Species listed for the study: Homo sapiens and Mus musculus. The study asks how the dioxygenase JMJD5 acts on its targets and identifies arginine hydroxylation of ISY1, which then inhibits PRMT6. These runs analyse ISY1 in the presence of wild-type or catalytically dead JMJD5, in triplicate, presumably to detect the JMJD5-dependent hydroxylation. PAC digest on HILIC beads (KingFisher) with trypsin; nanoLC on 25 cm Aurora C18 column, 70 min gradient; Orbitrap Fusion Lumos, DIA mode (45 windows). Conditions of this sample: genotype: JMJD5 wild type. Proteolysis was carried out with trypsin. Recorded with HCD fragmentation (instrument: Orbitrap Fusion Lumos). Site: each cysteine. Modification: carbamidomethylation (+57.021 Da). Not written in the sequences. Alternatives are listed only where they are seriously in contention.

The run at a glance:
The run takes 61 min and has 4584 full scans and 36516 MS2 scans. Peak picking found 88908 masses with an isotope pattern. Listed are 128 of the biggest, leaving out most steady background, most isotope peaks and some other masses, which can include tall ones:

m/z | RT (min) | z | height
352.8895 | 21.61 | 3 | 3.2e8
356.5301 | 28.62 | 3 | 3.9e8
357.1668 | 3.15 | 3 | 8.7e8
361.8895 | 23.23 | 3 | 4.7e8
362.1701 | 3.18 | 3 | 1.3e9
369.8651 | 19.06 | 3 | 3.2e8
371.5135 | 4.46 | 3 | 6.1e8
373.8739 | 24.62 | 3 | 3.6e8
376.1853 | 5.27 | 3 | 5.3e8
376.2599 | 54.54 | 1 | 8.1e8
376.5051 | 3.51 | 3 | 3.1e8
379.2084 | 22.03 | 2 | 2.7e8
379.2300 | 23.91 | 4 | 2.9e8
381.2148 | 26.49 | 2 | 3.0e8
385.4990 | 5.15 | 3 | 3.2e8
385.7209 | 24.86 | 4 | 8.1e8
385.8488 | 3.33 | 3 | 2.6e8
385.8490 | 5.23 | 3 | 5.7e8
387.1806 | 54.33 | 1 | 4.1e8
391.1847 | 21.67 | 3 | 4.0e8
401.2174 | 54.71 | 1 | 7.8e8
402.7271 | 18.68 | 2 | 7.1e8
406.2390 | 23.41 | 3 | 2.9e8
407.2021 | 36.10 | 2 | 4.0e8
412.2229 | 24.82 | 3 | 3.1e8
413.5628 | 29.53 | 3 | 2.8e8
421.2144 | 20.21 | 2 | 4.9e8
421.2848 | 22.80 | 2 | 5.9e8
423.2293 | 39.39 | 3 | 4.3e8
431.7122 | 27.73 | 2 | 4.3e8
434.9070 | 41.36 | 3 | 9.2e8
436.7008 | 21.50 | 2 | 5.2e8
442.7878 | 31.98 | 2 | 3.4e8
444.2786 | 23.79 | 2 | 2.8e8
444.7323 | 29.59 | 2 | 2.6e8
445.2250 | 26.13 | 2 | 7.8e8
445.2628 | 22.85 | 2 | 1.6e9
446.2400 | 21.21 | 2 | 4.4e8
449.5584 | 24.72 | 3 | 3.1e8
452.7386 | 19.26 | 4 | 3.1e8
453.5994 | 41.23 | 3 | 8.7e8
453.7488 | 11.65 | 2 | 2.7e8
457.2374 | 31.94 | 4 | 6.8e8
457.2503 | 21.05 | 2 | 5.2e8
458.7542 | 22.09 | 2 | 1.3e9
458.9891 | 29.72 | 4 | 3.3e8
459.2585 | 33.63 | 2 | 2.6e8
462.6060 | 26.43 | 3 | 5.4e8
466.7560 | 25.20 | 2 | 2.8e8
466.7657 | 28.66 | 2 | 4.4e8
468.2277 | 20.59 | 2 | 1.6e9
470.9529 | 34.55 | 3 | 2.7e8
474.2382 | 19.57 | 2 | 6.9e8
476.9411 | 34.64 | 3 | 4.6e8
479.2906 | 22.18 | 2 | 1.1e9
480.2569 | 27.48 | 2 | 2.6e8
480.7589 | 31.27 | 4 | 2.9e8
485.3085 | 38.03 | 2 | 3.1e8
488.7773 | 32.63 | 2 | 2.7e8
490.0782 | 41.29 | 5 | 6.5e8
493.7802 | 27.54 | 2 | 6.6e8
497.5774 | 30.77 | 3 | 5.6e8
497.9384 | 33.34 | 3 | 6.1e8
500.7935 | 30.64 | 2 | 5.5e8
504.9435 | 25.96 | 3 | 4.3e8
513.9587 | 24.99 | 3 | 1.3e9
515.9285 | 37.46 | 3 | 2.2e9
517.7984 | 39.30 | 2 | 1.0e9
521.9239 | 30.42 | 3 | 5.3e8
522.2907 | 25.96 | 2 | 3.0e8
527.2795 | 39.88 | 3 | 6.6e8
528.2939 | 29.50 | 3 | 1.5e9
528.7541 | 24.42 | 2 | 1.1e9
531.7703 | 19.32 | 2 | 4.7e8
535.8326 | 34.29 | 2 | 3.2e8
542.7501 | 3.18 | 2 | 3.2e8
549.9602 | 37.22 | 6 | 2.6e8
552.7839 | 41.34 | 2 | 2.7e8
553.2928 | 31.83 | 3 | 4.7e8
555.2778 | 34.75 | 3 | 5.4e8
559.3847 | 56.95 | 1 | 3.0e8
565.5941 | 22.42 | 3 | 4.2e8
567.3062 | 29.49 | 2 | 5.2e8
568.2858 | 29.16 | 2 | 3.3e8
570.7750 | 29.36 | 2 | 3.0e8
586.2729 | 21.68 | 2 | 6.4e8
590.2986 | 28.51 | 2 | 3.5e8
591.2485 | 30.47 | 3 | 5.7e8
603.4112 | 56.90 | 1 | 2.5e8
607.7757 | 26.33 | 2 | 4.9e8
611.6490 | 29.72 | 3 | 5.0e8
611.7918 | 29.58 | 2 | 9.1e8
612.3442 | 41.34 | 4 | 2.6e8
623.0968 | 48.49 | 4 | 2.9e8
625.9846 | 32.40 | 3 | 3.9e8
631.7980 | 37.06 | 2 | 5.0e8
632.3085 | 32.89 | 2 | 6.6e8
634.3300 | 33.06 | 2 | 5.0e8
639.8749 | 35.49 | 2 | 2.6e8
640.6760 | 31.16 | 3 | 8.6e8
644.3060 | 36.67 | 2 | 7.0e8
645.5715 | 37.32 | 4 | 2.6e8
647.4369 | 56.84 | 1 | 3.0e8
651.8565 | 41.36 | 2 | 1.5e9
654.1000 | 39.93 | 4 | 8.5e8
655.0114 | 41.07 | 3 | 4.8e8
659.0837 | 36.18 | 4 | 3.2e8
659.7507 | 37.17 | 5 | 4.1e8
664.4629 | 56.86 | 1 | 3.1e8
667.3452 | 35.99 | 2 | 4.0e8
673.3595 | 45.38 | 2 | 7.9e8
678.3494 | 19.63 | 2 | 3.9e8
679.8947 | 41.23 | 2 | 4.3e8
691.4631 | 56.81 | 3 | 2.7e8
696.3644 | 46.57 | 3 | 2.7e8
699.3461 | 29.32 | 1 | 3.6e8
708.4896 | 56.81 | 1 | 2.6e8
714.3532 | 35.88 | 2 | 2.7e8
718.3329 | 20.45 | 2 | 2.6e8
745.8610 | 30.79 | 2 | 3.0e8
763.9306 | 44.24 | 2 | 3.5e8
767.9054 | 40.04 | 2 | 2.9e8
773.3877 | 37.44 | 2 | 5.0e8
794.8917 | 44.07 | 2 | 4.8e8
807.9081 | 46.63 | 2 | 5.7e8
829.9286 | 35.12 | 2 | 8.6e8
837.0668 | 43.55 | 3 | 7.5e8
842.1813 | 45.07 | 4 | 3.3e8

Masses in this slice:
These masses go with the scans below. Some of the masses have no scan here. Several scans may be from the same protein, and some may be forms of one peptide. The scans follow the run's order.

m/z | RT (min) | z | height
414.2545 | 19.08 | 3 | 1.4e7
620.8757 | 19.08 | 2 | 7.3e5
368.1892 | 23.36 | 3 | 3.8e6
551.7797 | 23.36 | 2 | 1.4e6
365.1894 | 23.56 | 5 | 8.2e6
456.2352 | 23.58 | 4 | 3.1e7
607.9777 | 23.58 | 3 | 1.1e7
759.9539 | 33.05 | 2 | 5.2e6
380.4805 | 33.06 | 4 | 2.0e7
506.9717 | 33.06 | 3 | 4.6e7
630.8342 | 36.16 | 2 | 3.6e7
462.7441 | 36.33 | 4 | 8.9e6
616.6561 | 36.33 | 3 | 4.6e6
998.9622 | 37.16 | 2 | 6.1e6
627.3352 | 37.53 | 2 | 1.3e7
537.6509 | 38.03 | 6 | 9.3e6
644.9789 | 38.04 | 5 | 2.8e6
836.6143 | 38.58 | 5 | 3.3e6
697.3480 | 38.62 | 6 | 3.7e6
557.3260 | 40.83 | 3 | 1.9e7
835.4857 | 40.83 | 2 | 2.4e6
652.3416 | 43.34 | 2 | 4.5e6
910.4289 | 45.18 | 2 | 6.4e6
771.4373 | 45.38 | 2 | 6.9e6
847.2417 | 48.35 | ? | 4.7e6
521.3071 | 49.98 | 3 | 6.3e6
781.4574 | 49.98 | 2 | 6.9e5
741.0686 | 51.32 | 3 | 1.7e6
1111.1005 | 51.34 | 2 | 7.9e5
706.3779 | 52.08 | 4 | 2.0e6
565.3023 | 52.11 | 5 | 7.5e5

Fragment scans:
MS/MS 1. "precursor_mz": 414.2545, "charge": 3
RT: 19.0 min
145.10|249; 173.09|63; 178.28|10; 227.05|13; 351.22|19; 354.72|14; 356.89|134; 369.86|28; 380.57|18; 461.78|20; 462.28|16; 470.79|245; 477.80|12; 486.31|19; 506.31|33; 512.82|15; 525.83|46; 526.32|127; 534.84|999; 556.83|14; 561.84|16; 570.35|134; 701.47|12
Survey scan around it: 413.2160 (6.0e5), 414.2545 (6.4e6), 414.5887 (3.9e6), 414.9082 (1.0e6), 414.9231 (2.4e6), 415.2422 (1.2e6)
Fragment assignments: 701.47 = y6, 486.31 = y8++ +NR, 534.84 = y9++ +P, 356.89 = y9+++, 570.35 = y10++ +A, 380.57 = y10+++, 173.09 = b2 +TA, 477.80 = y8-NH3++, 525.83 = y9-H2O++, 526.32 = y9-NH3++, 561.84 = y10-NH3++, 145.10 = a2
Best match: TAPNRAIRITK [fairly high, 90%]

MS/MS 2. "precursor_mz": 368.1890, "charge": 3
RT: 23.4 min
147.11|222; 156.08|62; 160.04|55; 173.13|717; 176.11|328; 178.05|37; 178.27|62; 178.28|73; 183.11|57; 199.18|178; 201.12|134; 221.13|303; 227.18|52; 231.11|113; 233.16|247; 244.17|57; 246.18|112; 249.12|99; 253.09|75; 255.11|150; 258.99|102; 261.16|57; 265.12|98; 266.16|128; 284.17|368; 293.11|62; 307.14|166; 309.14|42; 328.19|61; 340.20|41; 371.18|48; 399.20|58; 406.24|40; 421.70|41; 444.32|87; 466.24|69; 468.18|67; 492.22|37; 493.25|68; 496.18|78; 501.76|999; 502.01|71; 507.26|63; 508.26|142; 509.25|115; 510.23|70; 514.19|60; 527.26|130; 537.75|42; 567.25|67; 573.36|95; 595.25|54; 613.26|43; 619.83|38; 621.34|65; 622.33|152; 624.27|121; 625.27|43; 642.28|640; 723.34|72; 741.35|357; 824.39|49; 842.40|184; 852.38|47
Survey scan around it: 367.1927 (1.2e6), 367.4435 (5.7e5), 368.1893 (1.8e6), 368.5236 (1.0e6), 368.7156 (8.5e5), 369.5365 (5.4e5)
Fragment assignments: 147.11 = y1 +K, 284.17 = y2 +H, 399.20 = y3 +D, 527.26 = y4 +Q, 642.28 = y5 +D, 741.35 = y6 +V, 371.18 = y6++, 842.40 = y7 +T, 421.70 = y7++, 261.16 = b2 +IF, 266.16 = y2-H2O, 509.25 = y4-H2O, 510.23 = y4-NH3, 624.27 = y5-H2O, 723.34 = y6-H2O, 824.39 = y7-H2O, 233.16 = a2, 496.18 = int. DQDH
Best match: IFTVDQDHK [high, 99%]

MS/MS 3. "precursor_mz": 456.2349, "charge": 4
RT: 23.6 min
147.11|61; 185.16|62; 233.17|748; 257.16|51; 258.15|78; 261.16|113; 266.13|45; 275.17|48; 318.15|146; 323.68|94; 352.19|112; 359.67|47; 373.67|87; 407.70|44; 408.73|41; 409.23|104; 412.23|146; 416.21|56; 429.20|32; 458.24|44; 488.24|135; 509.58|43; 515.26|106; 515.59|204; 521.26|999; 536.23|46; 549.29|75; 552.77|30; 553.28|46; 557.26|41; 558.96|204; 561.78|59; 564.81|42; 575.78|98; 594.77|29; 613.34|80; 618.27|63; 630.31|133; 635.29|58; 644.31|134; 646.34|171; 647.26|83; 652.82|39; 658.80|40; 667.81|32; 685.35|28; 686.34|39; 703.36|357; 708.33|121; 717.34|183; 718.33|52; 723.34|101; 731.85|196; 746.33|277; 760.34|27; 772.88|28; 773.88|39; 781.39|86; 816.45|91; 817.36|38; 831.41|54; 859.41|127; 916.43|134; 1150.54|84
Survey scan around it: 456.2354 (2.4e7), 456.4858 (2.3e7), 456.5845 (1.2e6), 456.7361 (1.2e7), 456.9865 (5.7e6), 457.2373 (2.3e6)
Fragment assignments: 147.11 = y1 +K, 275.17 = y2 +Q, 412.23 = y3 +H, 549.29 = y4 +H, 646.34 = y5 +P, 323.68 = y5++, 703.36 = y6 +G, 352.19 = y6++, 816.45 = y7 +L, 408.73 = y7++, 552.77 = y9++ +CQ, 731.85 = y12++ +SRD, 488.24 = y12+++, 781.39 = y13++ +V, 521.26 = y13+++, 558.96 = y14+++ +I, 261.16 = b2 +FI, 257.16 = y2-H2O, 258.15 = y2-NH3, 686.34 = y6-NH3, 723.34 = y12-NH3++, 772.88 = y13-NH3++, 233.17 = a2, 266.13 = int. HQ, 429.20 = int. GPHH, 458.24 = int. VSRD
Best match: FIVSRDCQLGPHHQK [high, 99%]

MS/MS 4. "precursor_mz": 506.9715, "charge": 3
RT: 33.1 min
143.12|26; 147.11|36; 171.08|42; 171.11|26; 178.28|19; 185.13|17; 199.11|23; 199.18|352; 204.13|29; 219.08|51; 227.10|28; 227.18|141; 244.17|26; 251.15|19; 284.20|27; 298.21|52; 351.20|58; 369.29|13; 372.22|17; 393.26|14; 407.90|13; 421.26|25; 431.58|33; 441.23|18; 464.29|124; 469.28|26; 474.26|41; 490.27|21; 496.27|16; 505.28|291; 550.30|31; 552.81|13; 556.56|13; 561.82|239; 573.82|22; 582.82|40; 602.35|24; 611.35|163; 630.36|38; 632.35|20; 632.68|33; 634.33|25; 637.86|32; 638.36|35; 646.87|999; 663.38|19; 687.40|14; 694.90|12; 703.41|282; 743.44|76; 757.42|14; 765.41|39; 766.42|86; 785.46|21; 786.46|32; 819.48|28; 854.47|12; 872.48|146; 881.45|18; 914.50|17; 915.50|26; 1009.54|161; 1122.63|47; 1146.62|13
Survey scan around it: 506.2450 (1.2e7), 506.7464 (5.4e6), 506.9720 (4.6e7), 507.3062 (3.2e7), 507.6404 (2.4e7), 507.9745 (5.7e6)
Fragment assignments: 147.11 = y1 +K, 474.26 = y4 +PTE, 630.36 = y5 +R, 743.44 = y6 +L, 372.22 = y6++, 872.48 = y7 +E, 1009.54 = y8 +H, 505.28 = y8++, 1122.63 = y9 +I, 561.82 = y9++, 611.35 = y10++ +V, 407.90 = y10+++, 646.87 = y11++ +A, 431.58 = y11+++, 703.41 = y12++ +L, 469.28 = y12+++, 227.18 = b2 +LL, 298.21 = b3 +A, 854.47 = y7-H2O, 496.27 = y8-H2O++, 552.81 = y9-H2O++, 602.35 = y10-H2O++, 637.86 = y11-H2O++, 638.36 = y11-NH3++, 694.90 = y12-NH3++, 199.18 = a2, 143.12 = int. AV-CO, 171.11 = int. AV, 185.13 = int. LA, 199.11 = int. PT, 251.15 = int. IH, 284.20 = int. LAV, 421.26 = int. AVIH
Best match: LLAVIHELRPTEK [high, 99%]

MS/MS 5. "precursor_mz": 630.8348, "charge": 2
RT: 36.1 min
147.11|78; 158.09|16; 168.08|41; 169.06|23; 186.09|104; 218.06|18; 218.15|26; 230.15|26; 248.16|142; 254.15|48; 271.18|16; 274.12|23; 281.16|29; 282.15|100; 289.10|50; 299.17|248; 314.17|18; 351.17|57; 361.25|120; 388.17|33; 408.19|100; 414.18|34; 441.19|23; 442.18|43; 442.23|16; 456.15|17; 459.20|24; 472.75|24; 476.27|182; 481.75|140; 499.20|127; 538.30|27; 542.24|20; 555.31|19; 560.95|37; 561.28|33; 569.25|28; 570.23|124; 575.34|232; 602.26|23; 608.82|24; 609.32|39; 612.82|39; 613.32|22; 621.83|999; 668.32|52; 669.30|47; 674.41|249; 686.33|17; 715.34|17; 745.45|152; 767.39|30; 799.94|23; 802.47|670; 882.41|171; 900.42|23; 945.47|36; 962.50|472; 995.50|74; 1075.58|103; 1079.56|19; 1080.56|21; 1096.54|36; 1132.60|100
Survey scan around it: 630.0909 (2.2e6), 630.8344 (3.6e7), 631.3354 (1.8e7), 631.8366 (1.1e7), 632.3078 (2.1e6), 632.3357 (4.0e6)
Fragment assignments: 147.11 = y1 +K, 248.16 = y2 +T, 361.25 = y3 +L, 476.27 = y4 +D, 575.34 = y5 +V, 674.41 = y6 +V, 745.45 = y7 +A, 802.47 = y8 +G, 962.50 = y9 +C, 481.75 = y9++, 1075.58 = y10 +L, 538.30 = y10++, 1132.60 = y11 +G, 186.09 = b2 +QG, 299.17 = b3 +L, 459.20 = b4 +C, 686.33 = b7 +GAV, 900.42 = b9 +VD, 230.15 = y2-H2O, 945.47 = y9-NH3, 472.75 = y9-H2O++, 168.08 = b2-H2O, 169.06 = b2-NH3, 281.16 = b3-H2O, 282.15 = b3-NH3, 441.19 = b4-H2O, 442.18 = b4-NH3, 499.20 = b5-NH3, 569.25 = b6-H2O, 570.23 = b6-NH3, 668.32 = b7-H2O, 669.30 = b7-NH3, 767.39 = b8-H2O, 882.41 = b9-H2O, 995.50 = b10-H2O, 1096.54 = b11-H2O, 158.09 = a2, 271.18 = a3, 621.83 = parent-H2O++, 218.06 = int. CG, 274.12 = int. LC, 289.10 = int. CGA, 314.17 = int. VVD, 388.17 = int. GLCG
Best match: QGLCGAVVDLTK [high, 99%]

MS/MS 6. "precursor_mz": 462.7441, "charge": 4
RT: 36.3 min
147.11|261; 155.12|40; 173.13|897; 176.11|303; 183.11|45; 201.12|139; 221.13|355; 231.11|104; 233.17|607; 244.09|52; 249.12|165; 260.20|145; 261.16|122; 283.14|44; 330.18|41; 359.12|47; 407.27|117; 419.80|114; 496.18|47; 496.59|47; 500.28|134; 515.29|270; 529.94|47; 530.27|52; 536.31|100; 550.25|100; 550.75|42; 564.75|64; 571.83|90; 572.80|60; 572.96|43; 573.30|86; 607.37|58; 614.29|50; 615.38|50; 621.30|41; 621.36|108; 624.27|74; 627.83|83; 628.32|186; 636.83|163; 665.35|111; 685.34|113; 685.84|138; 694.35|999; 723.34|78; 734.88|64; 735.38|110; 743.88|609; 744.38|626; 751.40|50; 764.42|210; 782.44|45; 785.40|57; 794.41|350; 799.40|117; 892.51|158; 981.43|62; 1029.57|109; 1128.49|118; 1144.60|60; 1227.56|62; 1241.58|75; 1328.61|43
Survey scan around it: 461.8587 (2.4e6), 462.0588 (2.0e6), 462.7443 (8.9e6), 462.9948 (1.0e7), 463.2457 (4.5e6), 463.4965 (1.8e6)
Against scan 2, this peptide measures about 745.40 Da heavier. Shared peaks include that scan's b2 and y1. Shifted by that mass, divided by the ion's charge: that scan's y2 to 1029.57 (y8 here), y3 to 1144.60 (y9 here), y6++ to 743.88 (y12++ here), y7++ to 794.41 (y13++ here).
Fragment assignments: 147.11 = y1 +K, 260.20 = y2 +I, 407.27 = y3 +F, 536.31 = y4 +E, 665.35 = y5 +E, 764.42 = y6 +V, 892.51 = y7 +K, 1029.57 = y8 +H, 515.29 = y8++, 1144.60 = y9 +D, 572.80 = y9++, 636.83 = y10++ +Q, 694.35 = y11++ +D, 743.88 = y12++ +V, 794.41 = y13++ +T, 529.94 = y13+++, 261.16 = b2 +IF, 627.83 = y10-H2O++, 628.32 = y10-NH3++, 685.34 = y11-H2O++, 685.84 = y11-NH3++, 734.88 = y12-H2O++, 735.38 = y12-NH3++, 785.40 = y13-H2O++, 233.17 = a2, 173.13 = int. TV-CO, 183.11 = int. TV-H2O, 201.12 = int. TV, 221.13 = int. FT-CO, 231.11 = int. FT-H2O, 244.09 = int. DQ, 249.12 = int. FT, 359.12 = int. DQD, 496.18 = int. DQDH, 530.27 = y13+++ 13C, 744.38 = y12++ 13C
Best match: IFTVDQDHKVEEFIK [high, 99%]

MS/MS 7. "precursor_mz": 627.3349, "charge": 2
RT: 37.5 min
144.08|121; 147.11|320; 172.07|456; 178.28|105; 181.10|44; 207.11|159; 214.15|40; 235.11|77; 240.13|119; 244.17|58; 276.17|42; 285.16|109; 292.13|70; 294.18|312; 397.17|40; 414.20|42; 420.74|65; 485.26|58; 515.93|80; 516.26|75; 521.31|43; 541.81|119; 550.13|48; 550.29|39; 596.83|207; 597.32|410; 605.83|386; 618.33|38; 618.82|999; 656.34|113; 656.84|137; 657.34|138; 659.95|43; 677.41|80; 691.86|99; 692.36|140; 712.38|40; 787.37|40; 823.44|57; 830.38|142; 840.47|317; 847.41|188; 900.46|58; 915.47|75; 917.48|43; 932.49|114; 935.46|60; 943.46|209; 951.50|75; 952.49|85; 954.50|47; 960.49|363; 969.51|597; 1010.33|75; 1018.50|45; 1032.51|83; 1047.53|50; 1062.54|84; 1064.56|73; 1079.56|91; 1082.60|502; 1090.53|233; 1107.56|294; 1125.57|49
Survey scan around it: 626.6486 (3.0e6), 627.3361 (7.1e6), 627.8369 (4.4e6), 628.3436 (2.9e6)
Fragment assignments: 147.11 = y1 +K, 294.18 = y2 +F, 521.31 = y4 +NL, 677.41 = y5 +R, 840.47 = y6 +Y, 420.74 = y6++, 969.51 = y7 +E, 485.26 = y7++, 1082.60 = y8 +I, 541.81 = y8++, 172.07 = b1 +[Carbamyl]-Q, 285.16 = b2 +I, 414.20 = b3 +E, 847.41 = b6 +YRN, 960.49 = b7 +L, 1107.56 = b8 +F, 276.17 = y2-H2O, 823.44 = y6-NH3, 951.50 = y7-H2O, 952.49 = y7-NH3, 397.17 = b3-NH3, 830.38 = b6-NH3, 943.46 = b7-NH3, 1090.53 = b8-NH3, 144.08 = a1, 932.49 = a7, 1079.56 = a8, 618.33 = parent-H2O++, 618.82 = parent-NH3++
Best match: [Carbamyl]-QIEYRNLFK [fairly high, 85%]; other [very low, 15%]

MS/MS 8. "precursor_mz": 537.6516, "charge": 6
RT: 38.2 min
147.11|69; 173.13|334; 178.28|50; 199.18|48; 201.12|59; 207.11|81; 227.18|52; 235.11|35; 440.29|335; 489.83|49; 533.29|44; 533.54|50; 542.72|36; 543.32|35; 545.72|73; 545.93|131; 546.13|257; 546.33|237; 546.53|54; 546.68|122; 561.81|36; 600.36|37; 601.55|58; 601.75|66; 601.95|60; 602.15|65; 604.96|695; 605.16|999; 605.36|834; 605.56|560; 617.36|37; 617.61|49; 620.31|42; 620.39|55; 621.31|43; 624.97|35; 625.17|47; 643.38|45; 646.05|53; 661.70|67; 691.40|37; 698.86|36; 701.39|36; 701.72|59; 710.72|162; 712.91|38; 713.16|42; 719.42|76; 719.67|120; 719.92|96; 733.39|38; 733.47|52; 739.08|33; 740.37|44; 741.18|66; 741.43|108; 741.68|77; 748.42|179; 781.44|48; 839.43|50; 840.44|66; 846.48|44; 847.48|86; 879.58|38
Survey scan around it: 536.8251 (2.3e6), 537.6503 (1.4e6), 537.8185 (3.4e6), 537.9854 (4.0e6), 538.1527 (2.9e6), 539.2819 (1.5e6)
Fragment assignments: 147.11 = y1 +K, 879.58 = y8, 440.29 = y8++, 489.83 = y9++ +V, 600.36 = y15+++, 646.05 = y16+++ +H, 201.12 = b2 +TV, 643.38 = b11++, 661.70 = b16+++, 710.72 = b17+++ +F, 748.42 = b18+++ +L, 781.44 = b19+++ +V, 173.13 = a2
Best match: TVPRLHRPSLQHFREQFLVPGRPVILK [fairly high, 90%]

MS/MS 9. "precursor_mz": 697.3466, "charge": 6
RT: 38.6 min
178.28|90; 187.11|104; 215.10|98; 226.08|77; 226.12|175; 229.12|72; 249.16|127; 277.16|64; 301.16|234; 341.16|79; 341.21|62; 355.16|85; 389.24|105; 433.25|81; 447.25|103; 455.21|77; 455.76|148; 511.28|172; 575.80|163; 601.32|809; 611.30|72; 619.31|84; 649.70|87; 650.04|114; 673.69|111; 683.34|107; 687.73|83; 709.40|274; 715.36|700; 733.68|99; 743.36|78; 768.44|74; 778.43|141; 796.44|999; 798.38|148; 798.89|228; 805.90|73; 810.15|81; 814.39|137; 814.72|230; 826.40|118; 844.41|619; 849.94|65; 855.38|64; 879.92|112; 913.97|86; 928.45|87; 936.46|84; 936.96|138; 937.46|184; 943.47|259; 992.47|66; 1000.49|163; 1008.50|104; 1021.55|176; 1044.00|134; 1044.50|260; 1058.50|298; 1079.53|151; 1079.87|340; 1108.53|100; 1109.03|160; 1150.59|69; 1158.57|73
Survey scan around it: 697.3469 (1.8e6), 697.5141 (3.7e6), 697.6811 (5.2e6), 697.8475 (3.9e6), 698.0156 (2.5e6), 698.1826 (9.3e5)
Fragment assignments: 389.24 = y3 +LEK, 601.32 = y5 +PD, 301.16 = y5++, 715.36 = y6 +N, 844.41 = y7 +E, 943.47 = y8 +V, 1058.50 = y9 +D, 814.39 = y21+++, 277.16 = b2 +YI, 433.25 = b3 +R, 709.40 = b5 +LY, 796.44 = b6 +S, 447.25 = b7++ +P, 1021.55 = b8 +Q, 511.28 = b8++, 1150.59 = b9 +E, 575.80 = b9++, 619.31 = b10++ +S, 683.34 = b12++ +GA, 1079.53 = b28+++, 826.40 = y7-H2O, 778.43 = b6-H2O, 249.16 = a2, 768.44 = a6, 187.11 = int. VD-CO, 215.10 = int. VD, 226.12 = int. PQ, 229.12 = int. VE, 355.16 = int. PQE, 455.21 = int. PDLE, 814.72 = y21+++ 13C, 1079.87 = b28+++ 13C
Best match: YIRLYSPQESGALYPHDTHLLHNTSQVDVENPDLEK [high, 99%]

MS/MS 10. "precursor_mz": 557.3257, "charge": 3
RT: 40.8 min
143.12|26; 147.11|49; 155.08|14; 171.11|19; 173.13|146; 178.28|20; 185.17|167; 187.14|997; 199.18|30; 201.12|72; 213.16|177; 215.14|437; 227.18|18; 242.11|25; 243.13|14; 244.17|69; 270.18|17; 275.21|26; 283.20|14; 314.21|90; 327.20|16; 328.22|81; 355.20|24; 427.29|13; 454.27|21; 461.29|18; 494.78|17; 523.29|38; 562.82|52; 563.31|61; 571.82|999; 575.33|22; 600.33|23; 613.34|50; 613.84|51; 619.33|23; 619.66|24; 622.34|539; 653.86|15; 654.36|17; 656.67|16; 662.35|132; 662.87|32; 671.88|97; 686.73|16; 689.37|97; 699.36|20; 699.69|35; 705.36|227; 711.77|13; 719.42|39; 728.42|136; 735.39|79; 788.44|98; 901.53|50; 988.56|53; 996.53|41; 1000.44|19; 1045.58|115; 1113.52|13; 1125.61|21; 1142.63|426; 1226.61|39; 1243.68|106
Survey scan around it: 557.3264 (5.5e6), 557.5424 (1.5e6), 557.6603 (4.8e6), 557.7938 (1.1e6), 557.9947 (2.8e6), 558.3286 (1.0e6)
Fragment assignments: 147.11 = y1 +K, 275.21 = y2 +K, 461.29 = y3 +W, 575.33 = y4 +N, 689.37 = y5 +N, 788.44 = y6 +V, 901.53 = y7 +L, 988.56 = y8 +S, 494.78 = y8++, 1045.58 = y9 +G, 523.29 = y9++, 1142.63 = y10 +P, 571.82 = y10++, 1243.68 = y11 +T, 622.34 = y11++, 671.88 = y12++ +V, 728.42 = y13++ +I, 215.14 = b2 +TL, 328.22 = b3 +I, 427.29 = b4 +V, 1125.61 = y10-NH3, 562.82 = y10-H2O++, 563.31 = y10-NH3++, 613.34 = y11-H2O++, 613.84 = y11-NH3++, 662.87 = y12-H2O++, 719.42 = y13-H2O++, 187.14 = a2, 155.08 = int. PG, 173.13 = int. VT-CO, 185.17 = int. IV-CO, 199.18 = int. LI-CO, 201.12 = int. VT, 213.16 = int. IV, 227.18 = int. LI, 242.11 = int. PGS, 314.21 = int. IVT, 327.20 = int. LVN, 355.20 = int. VTPG, 454.27 = int. PGSLV
Best match: TLIVTPGSLVNNWKK [high, 99%]

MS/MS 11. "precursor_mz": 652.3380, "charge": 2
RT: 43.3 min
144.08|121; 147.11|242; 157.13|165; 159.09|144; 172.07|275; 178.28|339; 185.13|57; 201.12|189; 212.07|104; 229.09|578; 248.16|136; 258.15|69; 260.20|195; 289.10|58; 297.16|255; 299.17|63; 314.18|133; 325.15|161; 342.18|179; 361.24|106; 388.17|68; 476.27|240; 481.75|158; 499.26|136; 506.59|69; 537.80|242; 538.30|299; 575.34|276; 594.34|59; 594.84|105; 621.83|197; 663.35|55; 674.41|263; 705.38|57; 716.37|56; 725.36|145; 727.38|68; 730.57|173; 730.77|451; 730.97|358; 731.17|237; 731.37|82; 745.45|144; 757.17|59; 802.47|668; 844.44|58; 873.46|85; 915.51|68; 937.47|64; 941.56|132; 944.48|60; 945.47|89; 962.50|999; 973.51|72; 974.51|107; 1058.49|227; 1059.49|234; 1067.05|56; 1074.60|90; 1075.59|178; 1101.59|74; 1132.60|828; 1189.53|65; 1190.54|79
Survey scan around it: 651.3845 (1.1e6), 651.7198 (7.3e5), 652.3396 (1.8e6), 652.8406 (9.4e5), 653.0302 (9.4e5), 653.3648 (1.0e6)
Against scan 5, this peptide measures about 43.01 Da heavier. The peaks in common include scan 5's y5, y6, y7, y8, y9, y9++, y10 and y11. Shifted by that mass: scan 5's b2 to 229.09, b3 to 342.18.
Fragment assignments: 147.11 = y1 +K, 248.16 = y2 +T, 361.24 = y3 +L, 476.27 = y4 +D, 575.34 = y5 +V, 674.41 = y6 +V, 745.45 = y7 +A, 802.47 = y8 +G, 962.50 = y9 +C, 481.75 = y9++, 1075.59 = y10 +L, 1132.60 = y11 +G, 172.07 = b1 +[Carbamyl]-Q, 229.09 = b2 +G, 342.18 = b3 +L, 944.48 = y9-H2O, 945.47 = y9-NH3, 212.07 = b2-NH3, 325.15 = b3-NH3, 144.08 = a1, 314.18 = a3, 289.10 = int. CGA, 388.17 = int. GLCG
Best match: [Carbamyl]-QGLCGAVVDLTK [fairly high, 85%]; other [very low, 15%]

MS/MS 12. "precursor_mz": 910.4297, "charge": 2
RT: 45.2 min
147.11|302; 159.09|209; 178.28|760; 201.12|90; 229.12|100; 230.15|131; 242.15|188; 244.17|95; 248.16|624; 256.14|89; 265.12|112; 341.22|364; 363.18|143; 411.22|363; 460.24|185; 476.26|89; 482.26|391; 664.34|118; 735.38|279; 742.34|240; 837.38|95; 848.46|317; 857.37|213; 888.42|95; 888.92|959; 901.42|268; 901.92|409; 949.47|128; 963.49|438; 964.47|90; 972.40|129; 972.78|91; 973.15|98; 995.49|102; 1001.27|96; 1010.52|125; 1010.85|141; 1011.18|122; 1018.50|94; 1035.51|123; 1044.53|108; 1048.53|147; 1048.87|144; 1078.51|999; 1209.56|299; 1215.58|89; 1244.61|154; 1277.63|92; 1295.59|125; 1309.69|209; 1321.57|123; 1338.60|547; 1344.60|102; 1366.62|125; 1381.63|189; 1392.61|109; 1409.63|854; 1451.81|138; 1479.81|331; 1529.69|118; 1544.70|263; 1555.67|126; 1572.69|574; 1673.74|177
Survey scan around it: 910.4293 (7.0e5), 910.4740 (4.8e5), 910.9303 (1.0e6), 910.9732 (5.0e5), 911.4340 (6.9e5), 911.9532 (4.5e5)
Fragment assignments: 147.11 = y1 +K, 248.16 = y2 +T, 411.22 = y3 +Y, 482.26 = y4 +A, 742.34 = y6 +ME, 857.37 = y7 +D, 972.40 = y8 +D, 1344.60 = y12, 363.18 = b2 +[Carbamyl]-YR, 476.26 = b3 +I, 664.34 = b5 +ST, 735.38 = b6 +A, 848.46 = b7 +I, 963.49 = b8 +D, 1078.51 = b9 +D, 1209.56 = b10 +M, 1338.60 = b11 +E, 1409.63 = b12 +A, 1572.69 = b13 +Y, 1673.74 = b14 +T, 837.38 = b14++, 230.15 = y2-H2O, 1321.57 = b11-NH3, 1392.61 = b12-NH3, 1555.67 = b13-NH3, 1381.63 = a12, 1544.70 = a13, 901.42 = parent-H2O++, 901.92 = parent-NH3++, 201.12 = int. IS, 229.12 = int. ID, 265.12 = int. YT
Best match: [Carbamyl]-YRISTAIDDMEAYTK [medium, 65%]; other [very low, 35%]

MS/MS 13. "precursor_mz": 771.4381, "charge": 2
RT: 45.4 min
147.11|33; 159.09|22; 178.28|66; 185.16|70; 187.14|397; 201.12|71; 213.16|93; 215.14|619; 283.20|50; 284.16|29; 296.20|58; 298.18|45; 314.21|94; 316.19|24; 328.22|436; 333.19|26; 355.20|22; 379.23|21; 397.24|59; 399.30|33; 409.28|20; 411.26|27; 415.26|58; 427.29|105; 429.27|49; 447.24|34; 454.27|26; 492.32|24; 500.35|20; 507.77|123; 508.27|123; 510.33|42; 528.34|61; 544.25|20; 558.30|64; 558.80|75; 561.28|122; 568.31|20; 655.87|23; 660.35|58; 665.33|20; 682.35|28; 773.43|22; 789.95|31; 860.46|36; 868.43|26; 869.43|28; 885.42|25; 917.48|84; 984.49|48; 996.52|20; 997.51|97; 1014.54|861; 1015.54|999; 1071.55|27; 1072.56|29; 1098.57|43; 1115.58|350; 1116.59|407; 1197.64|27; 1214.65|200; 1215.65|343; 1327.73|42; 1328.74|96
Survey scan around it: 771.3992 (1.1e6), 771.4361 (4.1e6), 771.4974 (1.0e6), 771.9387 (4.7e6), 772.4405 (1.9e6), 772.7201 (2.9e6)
Relative to scan 10, this peptide measures about 128.09 Da lighter. The peaks in common include scan 10's b2, b3, b4 and y1. Shifted by that mass: that scan's y3 to 333.19 (y2 here), y4 to 447.24 (y3 here), y5 to 561.28 (y4 here), y6 to 660.35 (y5 here), y7 to 773.43 (y6 here).
Fragment assignments: 147.11 = y1 +K, 333.19 = y2 +W, 447.24 = y3 +N, 561.28 = y4 +N, 660.35 = y5 +V, 773.43 = y6 +L, 860.46 = y7 +S, 917.48 = y8 +G, 1014.54 = y9 +P, 507.77 = y9++, 1115.58 = y10 +T, 558.30 = y10++, 1214.65 = y11 +V, 1327.73 = y12 +I, 215.14 = b2 +TL, 328.22 = b3 +I, 427.29 = b4 +V, 528.34 = b5 +T, 544.25 = y4-NH3, 996.52 = y9-H2O, 997.51 = y9-NH3, 1098.57 = y10-NH3, 1197.64 = y11-NH3, 409.28 = b4-H2O, 510.33 = b5-H2O, 187.14 = a2, 399.30 = a4, 500.35 = a5, 185.16 = int. IV-CO, 201.12 = int. VT, 213.16 = int. IV, 296.20 = int. IVT-H2O, 298.18 = int. VTP, 314.21 = int. IVT, 355.20 = int. VTPG, 411.26 = int. IVTP, 454.27 = int. PGSLV, 568.31 = int. PGSLVN, 159.09 = imm W, 508.27 = y9++ 13C, 558.80 = y10++ 13C, 1015.54 = y9 13C, 1116.59 = y10 13C
Best match: TLIVTPGSLVNNWK [high, 99%]

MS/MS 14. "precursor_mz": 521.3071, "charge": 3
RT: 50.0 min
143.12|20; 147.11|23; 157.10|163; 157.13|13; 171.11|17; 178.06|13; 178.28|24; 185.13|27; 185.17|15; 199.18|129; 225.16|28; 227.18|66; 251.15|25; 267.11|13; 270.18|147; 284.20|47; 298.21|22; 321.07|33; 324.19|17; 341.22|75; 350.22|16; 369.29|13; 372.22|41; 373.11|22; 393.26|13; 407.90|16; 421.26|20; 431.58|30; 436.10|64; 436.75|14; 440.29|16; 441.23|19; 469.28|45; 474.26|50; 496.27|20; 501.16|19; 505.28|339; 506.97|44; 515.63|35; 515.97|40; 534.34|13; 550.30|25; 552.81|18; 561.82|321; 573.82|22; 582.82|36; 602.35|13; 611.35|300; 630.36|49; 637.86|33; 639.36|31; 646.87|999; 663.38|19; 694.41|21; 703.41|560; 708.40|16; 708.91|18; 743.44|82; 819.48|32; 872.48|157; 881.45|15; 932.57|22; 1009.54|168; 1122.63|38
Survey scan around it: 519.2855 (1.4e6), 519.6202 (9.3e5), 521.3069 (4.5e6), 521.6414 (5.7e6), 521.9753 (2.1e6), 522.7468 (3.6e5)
Relative to scan 4, this peptide measures about 43.01 Da heavier. The peaks in common include that scan's y9, y9++, y10++, y10+++, y11++, y11+++, y12++ and y12+++. Shifted by that mass: scan 4's b2 to 270.18, b3 to 341.22.
Fragment assignments: 147.11 = y1 +K, 474.26 = y4 +PTE, 630.36 = y5 +R, 743.44 = y6 +L, 372.22 = y6++, 872.48 = y7 +E, 436.75 = y7++, 1009.54 = y8 +H, 505.28 = y8++, 1122.63 = y9 +I, 561.82 = y9++, 611.35 = y10++ +V, 407.90 = y10+++, 646.87 = y11++ +A, 431.58 = y11+++, 703.41 = y12++ +L, 469.28 = y12+++, 157.10 = b1 +[Carbamyl]-L, 270.18 = b2 +L, 341.22 = b3 +A, 440.29 = b4 +V, 932.57 = b8, 708.40 = b12++, 496.27 = y8-H2O++, 552.81 = y9-H2O++, 602.35 = y10-H2O++, 637.86 = y11-H2O++, 694.41 = y12-H2O++, 515.63 = parent-NH3+++, 143.12 = int. AV-CO, 157.13 = int. LA-CO, 171.11 = int. AV, 185.13 = int. LA, 251.15 = int. IH, 267.11 = int. HE, 284.20 = int. LAV, 350.22 = int. VIH, 421.26 = int. AVIH, 515.97 = parent-NH3+++ 13C, 708.91 = b12++ 13C
Best match: [Carbamyl]-LLAVIHELRPTEK [fairly high, 85%]; other [very low, 15%]

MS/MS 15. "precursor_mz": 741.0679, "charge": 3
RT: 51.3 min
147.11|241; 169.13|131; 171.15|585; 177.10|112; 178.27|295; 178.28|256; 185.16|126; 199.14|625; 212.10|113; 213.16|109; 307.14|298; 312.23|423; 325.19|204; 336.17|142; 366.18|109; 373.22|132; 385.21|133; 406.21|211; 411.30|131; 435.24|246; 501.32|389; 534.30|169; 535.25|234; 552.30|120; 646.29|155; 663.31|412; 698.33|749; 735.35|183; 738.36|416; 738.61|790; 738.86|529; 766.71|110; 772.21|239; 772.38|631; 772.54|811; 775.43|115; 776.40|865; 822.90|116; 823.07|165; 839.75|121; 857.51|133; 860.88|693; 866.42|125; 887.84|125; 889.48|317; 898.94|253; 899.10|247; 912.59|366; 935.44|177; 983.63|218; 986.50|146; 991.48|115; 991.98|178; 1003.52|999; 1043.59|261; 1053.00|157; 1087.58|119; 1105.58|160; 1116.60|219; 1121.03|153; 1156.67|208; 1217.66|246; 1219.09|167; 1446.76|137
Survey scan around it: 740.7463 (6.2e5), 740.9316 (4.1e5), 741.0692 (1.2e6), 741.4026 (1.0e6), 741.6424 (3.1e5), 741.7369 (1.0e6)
Fragment assignments: 147.11 = y1 +K, 307.14 = y2 +C, 406.21 = y3 +V, 535.25 = y4 +E, 663.31 = y5 +Q, 776.40 = y6 +L, 889.48 = y7 +I, 1003.52 = y8 +N, 1116.60 = y9 +L, 1217.66 = y10 +T, 1446.76 = y12 +TQ, 199.14 = b2 +VV, 312.23 = b3 +L, 411.30 = b4 +V, 775.43 = b7 +SNY, 1105.58 = b10 +TQT, 646.29 = y5-NH3, 986.50 = y8-NH3, 1087.58 = b10-H2O, 171.15 = a2
Best match: VVLVSNYTQTLNILQEVCK [high, 99%]

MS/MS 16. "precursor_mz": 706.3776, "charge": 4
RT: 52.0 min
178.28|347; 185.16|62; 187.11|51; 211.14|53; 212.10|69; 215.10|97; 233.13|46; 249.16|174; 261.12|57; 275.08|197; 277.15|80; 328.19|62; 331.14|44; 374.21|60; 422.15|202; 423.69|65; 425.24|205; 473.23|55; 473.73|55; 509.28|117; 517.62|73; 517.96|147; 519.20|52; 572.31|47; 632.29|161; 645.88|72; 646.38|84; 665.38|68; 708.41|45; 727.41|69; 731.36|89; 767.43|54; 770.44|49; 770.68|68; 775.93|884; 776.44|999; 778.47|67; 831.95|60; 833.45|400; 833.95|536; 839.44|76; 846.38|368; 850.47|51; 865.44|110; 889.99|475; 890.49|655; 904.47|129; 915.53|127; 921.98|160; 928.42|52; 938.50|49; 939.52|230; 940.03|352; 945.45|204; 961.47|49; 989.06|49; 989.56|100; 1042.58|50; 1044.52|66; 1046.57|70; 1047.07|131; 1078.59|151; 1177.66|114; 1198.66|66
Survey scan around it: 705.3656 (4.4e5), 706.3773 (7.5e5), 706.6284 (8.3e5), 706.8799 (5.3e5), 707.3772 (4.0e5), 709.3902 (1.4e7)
Fragment assignments: 509.28 = y4, 665.38 = y5 +R, 778.47 = y6 +L, 915.53 = y7 +H, 1078.59 = y8 +Y, 1177.66 = y9 +V, 645.88 = y10++ +L, 727.41 = y11++ +Y, 775.93 = y12++ +P, 517.62 = y12+++, 833.45 = y13++ +D, 889.99 = y14++ +I, 939.52 = y15++ +V, 989.06 = y16++ +V, 1046.57 = y17++ +D, 275.08 = b2 +NC, 422.15 = b3 +F, 519.20 = b4 +P, 632.29 = b5 +L, 731.36 = b6 +V, 846.38 = b7 +D, 945.45 = b8 +V, 1044.52 = b9 +V, 767.43 = y12-NH3++, 928.42 = b8-NH3, 187.11 = int. VD-CO, 211.14 = int. PL, 215.10 = int. VD, 233.13 = int. PY-CO, 249.16 = int. YL-CO, 261.12 = int. PY, 277.15 = int. YL, 328.19 = int. LVD, 374.21 = int. PYL, 425.24 = int. PLVD, 646.38 = y10++ 13C, 776.44 = y12++ 13C, 833.95 = y13++ 13C, 890.49 = y14++ 13C, 940.03 = y15++ 13C, 989.56 = y16++ 13C, 1047.07 = y17++ 13C
Best match: NCFPLVDVVIDPYLVYHLRPHQK [high, 99%]

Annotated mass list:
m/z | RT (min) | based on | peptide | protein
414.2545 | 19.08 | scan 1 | TAPNRAIRITK | SAMHD1
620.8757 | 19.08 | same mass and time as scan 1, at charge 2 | TAPNRAIRITK | SAMHD1
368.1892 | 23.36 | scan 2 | IFTVDQDHK | RAD54B
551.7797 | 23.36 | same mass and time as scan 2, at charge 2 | IFTVDQDHK | RAD54B
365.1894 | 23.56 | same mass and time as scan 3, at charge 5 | FIVSRDCQLGPHHQK | RAD54B
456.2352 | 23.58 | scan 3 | FIVSRDCQLGPHHQK | RAD54B
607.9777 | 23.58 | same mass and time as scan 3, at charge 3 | FIVSRDCQLGPHHQK | RAD54B
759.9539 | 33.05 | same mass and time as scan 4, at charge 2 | LLAVIHELRPTEK | RAD54B
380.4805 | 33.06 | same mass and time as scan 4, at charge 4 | LLAVIHELRPTEK | RAD54B
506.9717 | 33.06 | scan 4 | LLAVIHELRPTEK | RAD54B
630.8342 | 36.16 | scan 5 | QGLCGAVVDLTK | RAD54B
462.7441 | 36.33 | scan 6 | IFTVDQDHKVEEFIK | RAD54B
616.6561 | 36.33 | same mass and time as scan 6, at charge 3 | IFTVDQDHKVEEFIK | RAD54B
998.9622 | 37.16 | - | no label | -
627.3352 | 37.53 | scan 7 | [Carbamyl]-QIEYRNLFK | SAMHD1
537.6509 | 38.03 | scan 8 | TVPRLHRPSLQHFREQFLVPGRPVILK | KDM8
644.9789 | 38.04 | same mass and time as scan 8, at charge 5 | TVPRLHRPSLQHFREQFLVPGRPVILK | KDM8
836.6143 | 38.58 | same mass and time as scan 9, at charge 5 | YIRLYSPQESGALYPHDTHLLHNTSQVDVENPDLEK | KDM8
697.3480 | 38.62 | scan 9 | YIRLYSPQESGALYPHDTHLLHNTSQVDVENPDLEK | KDM8
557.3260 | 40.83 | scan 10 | TLIVTPGSLVNNWKK | RAD54B
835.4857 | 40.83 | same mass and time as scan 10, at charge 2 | TLIVTPGSLVNNWKK | RAD54B
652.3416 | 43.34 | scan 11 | [Carbamyl]-QGLCGAVVDLTK | RAD54B
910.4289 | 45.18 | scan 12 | [Carbamyl]-YRISTAIDDMEAYTK (uncertain) | SAMHD1, if the peptide is right
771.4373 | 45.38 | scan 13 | TLIVTPGSLVNNWK | RAD54B
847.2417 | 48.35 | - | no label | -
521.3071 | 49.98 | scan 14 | [Carbamyl]-LLAVIHELRPTEK | RAD54B
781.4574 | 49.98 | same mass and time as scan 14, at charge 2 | [Carbamyl]-LLAVIHELRPTEK | RAD54B
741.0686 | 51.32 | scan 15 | VVLVSNYTQTLNILQEVCK | RAD54B
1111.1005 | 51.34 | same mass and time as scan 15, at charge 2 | VVLVSNYTQTLNILQEVCK | RAD54B
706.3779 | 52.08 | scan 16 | NCFPLVDVVIDPYLVYHLRPHQK | RAD54B
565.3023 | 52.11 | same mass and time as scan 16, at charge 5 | NCFPLVDVVIDPYLVYHLRPHQK | RAD54B

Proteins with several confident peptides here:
- Scans 1 and 7: 2 peptides of Deoxynucleoside triphosphate triphosphohydrolase SAMHD1 (SAMHD1, Q9Y3Z3). These scans cover residues 447-455 and 524-534 of its 626 residues. Scan 12 may belong here too.
- Scans 2, 3, 4, 5, 6, 10, 11, 13, 14, 15 and 16: 9 peptides of DNA repair and recombination protein RAD54B (RAD54B, Q9Y620). These scans cover residues 279-301, 358-372, 385-399, 650-681, 786-797 and 845-859 of its 910 residues.
- Scans 8 and 9: 2 peptides of Bifunctional peptidase and arginyl-hydroxylase JMJD5 (KDM8, Q8N371). These scans cover residues 183-209 and 337-372 of its 416 residues.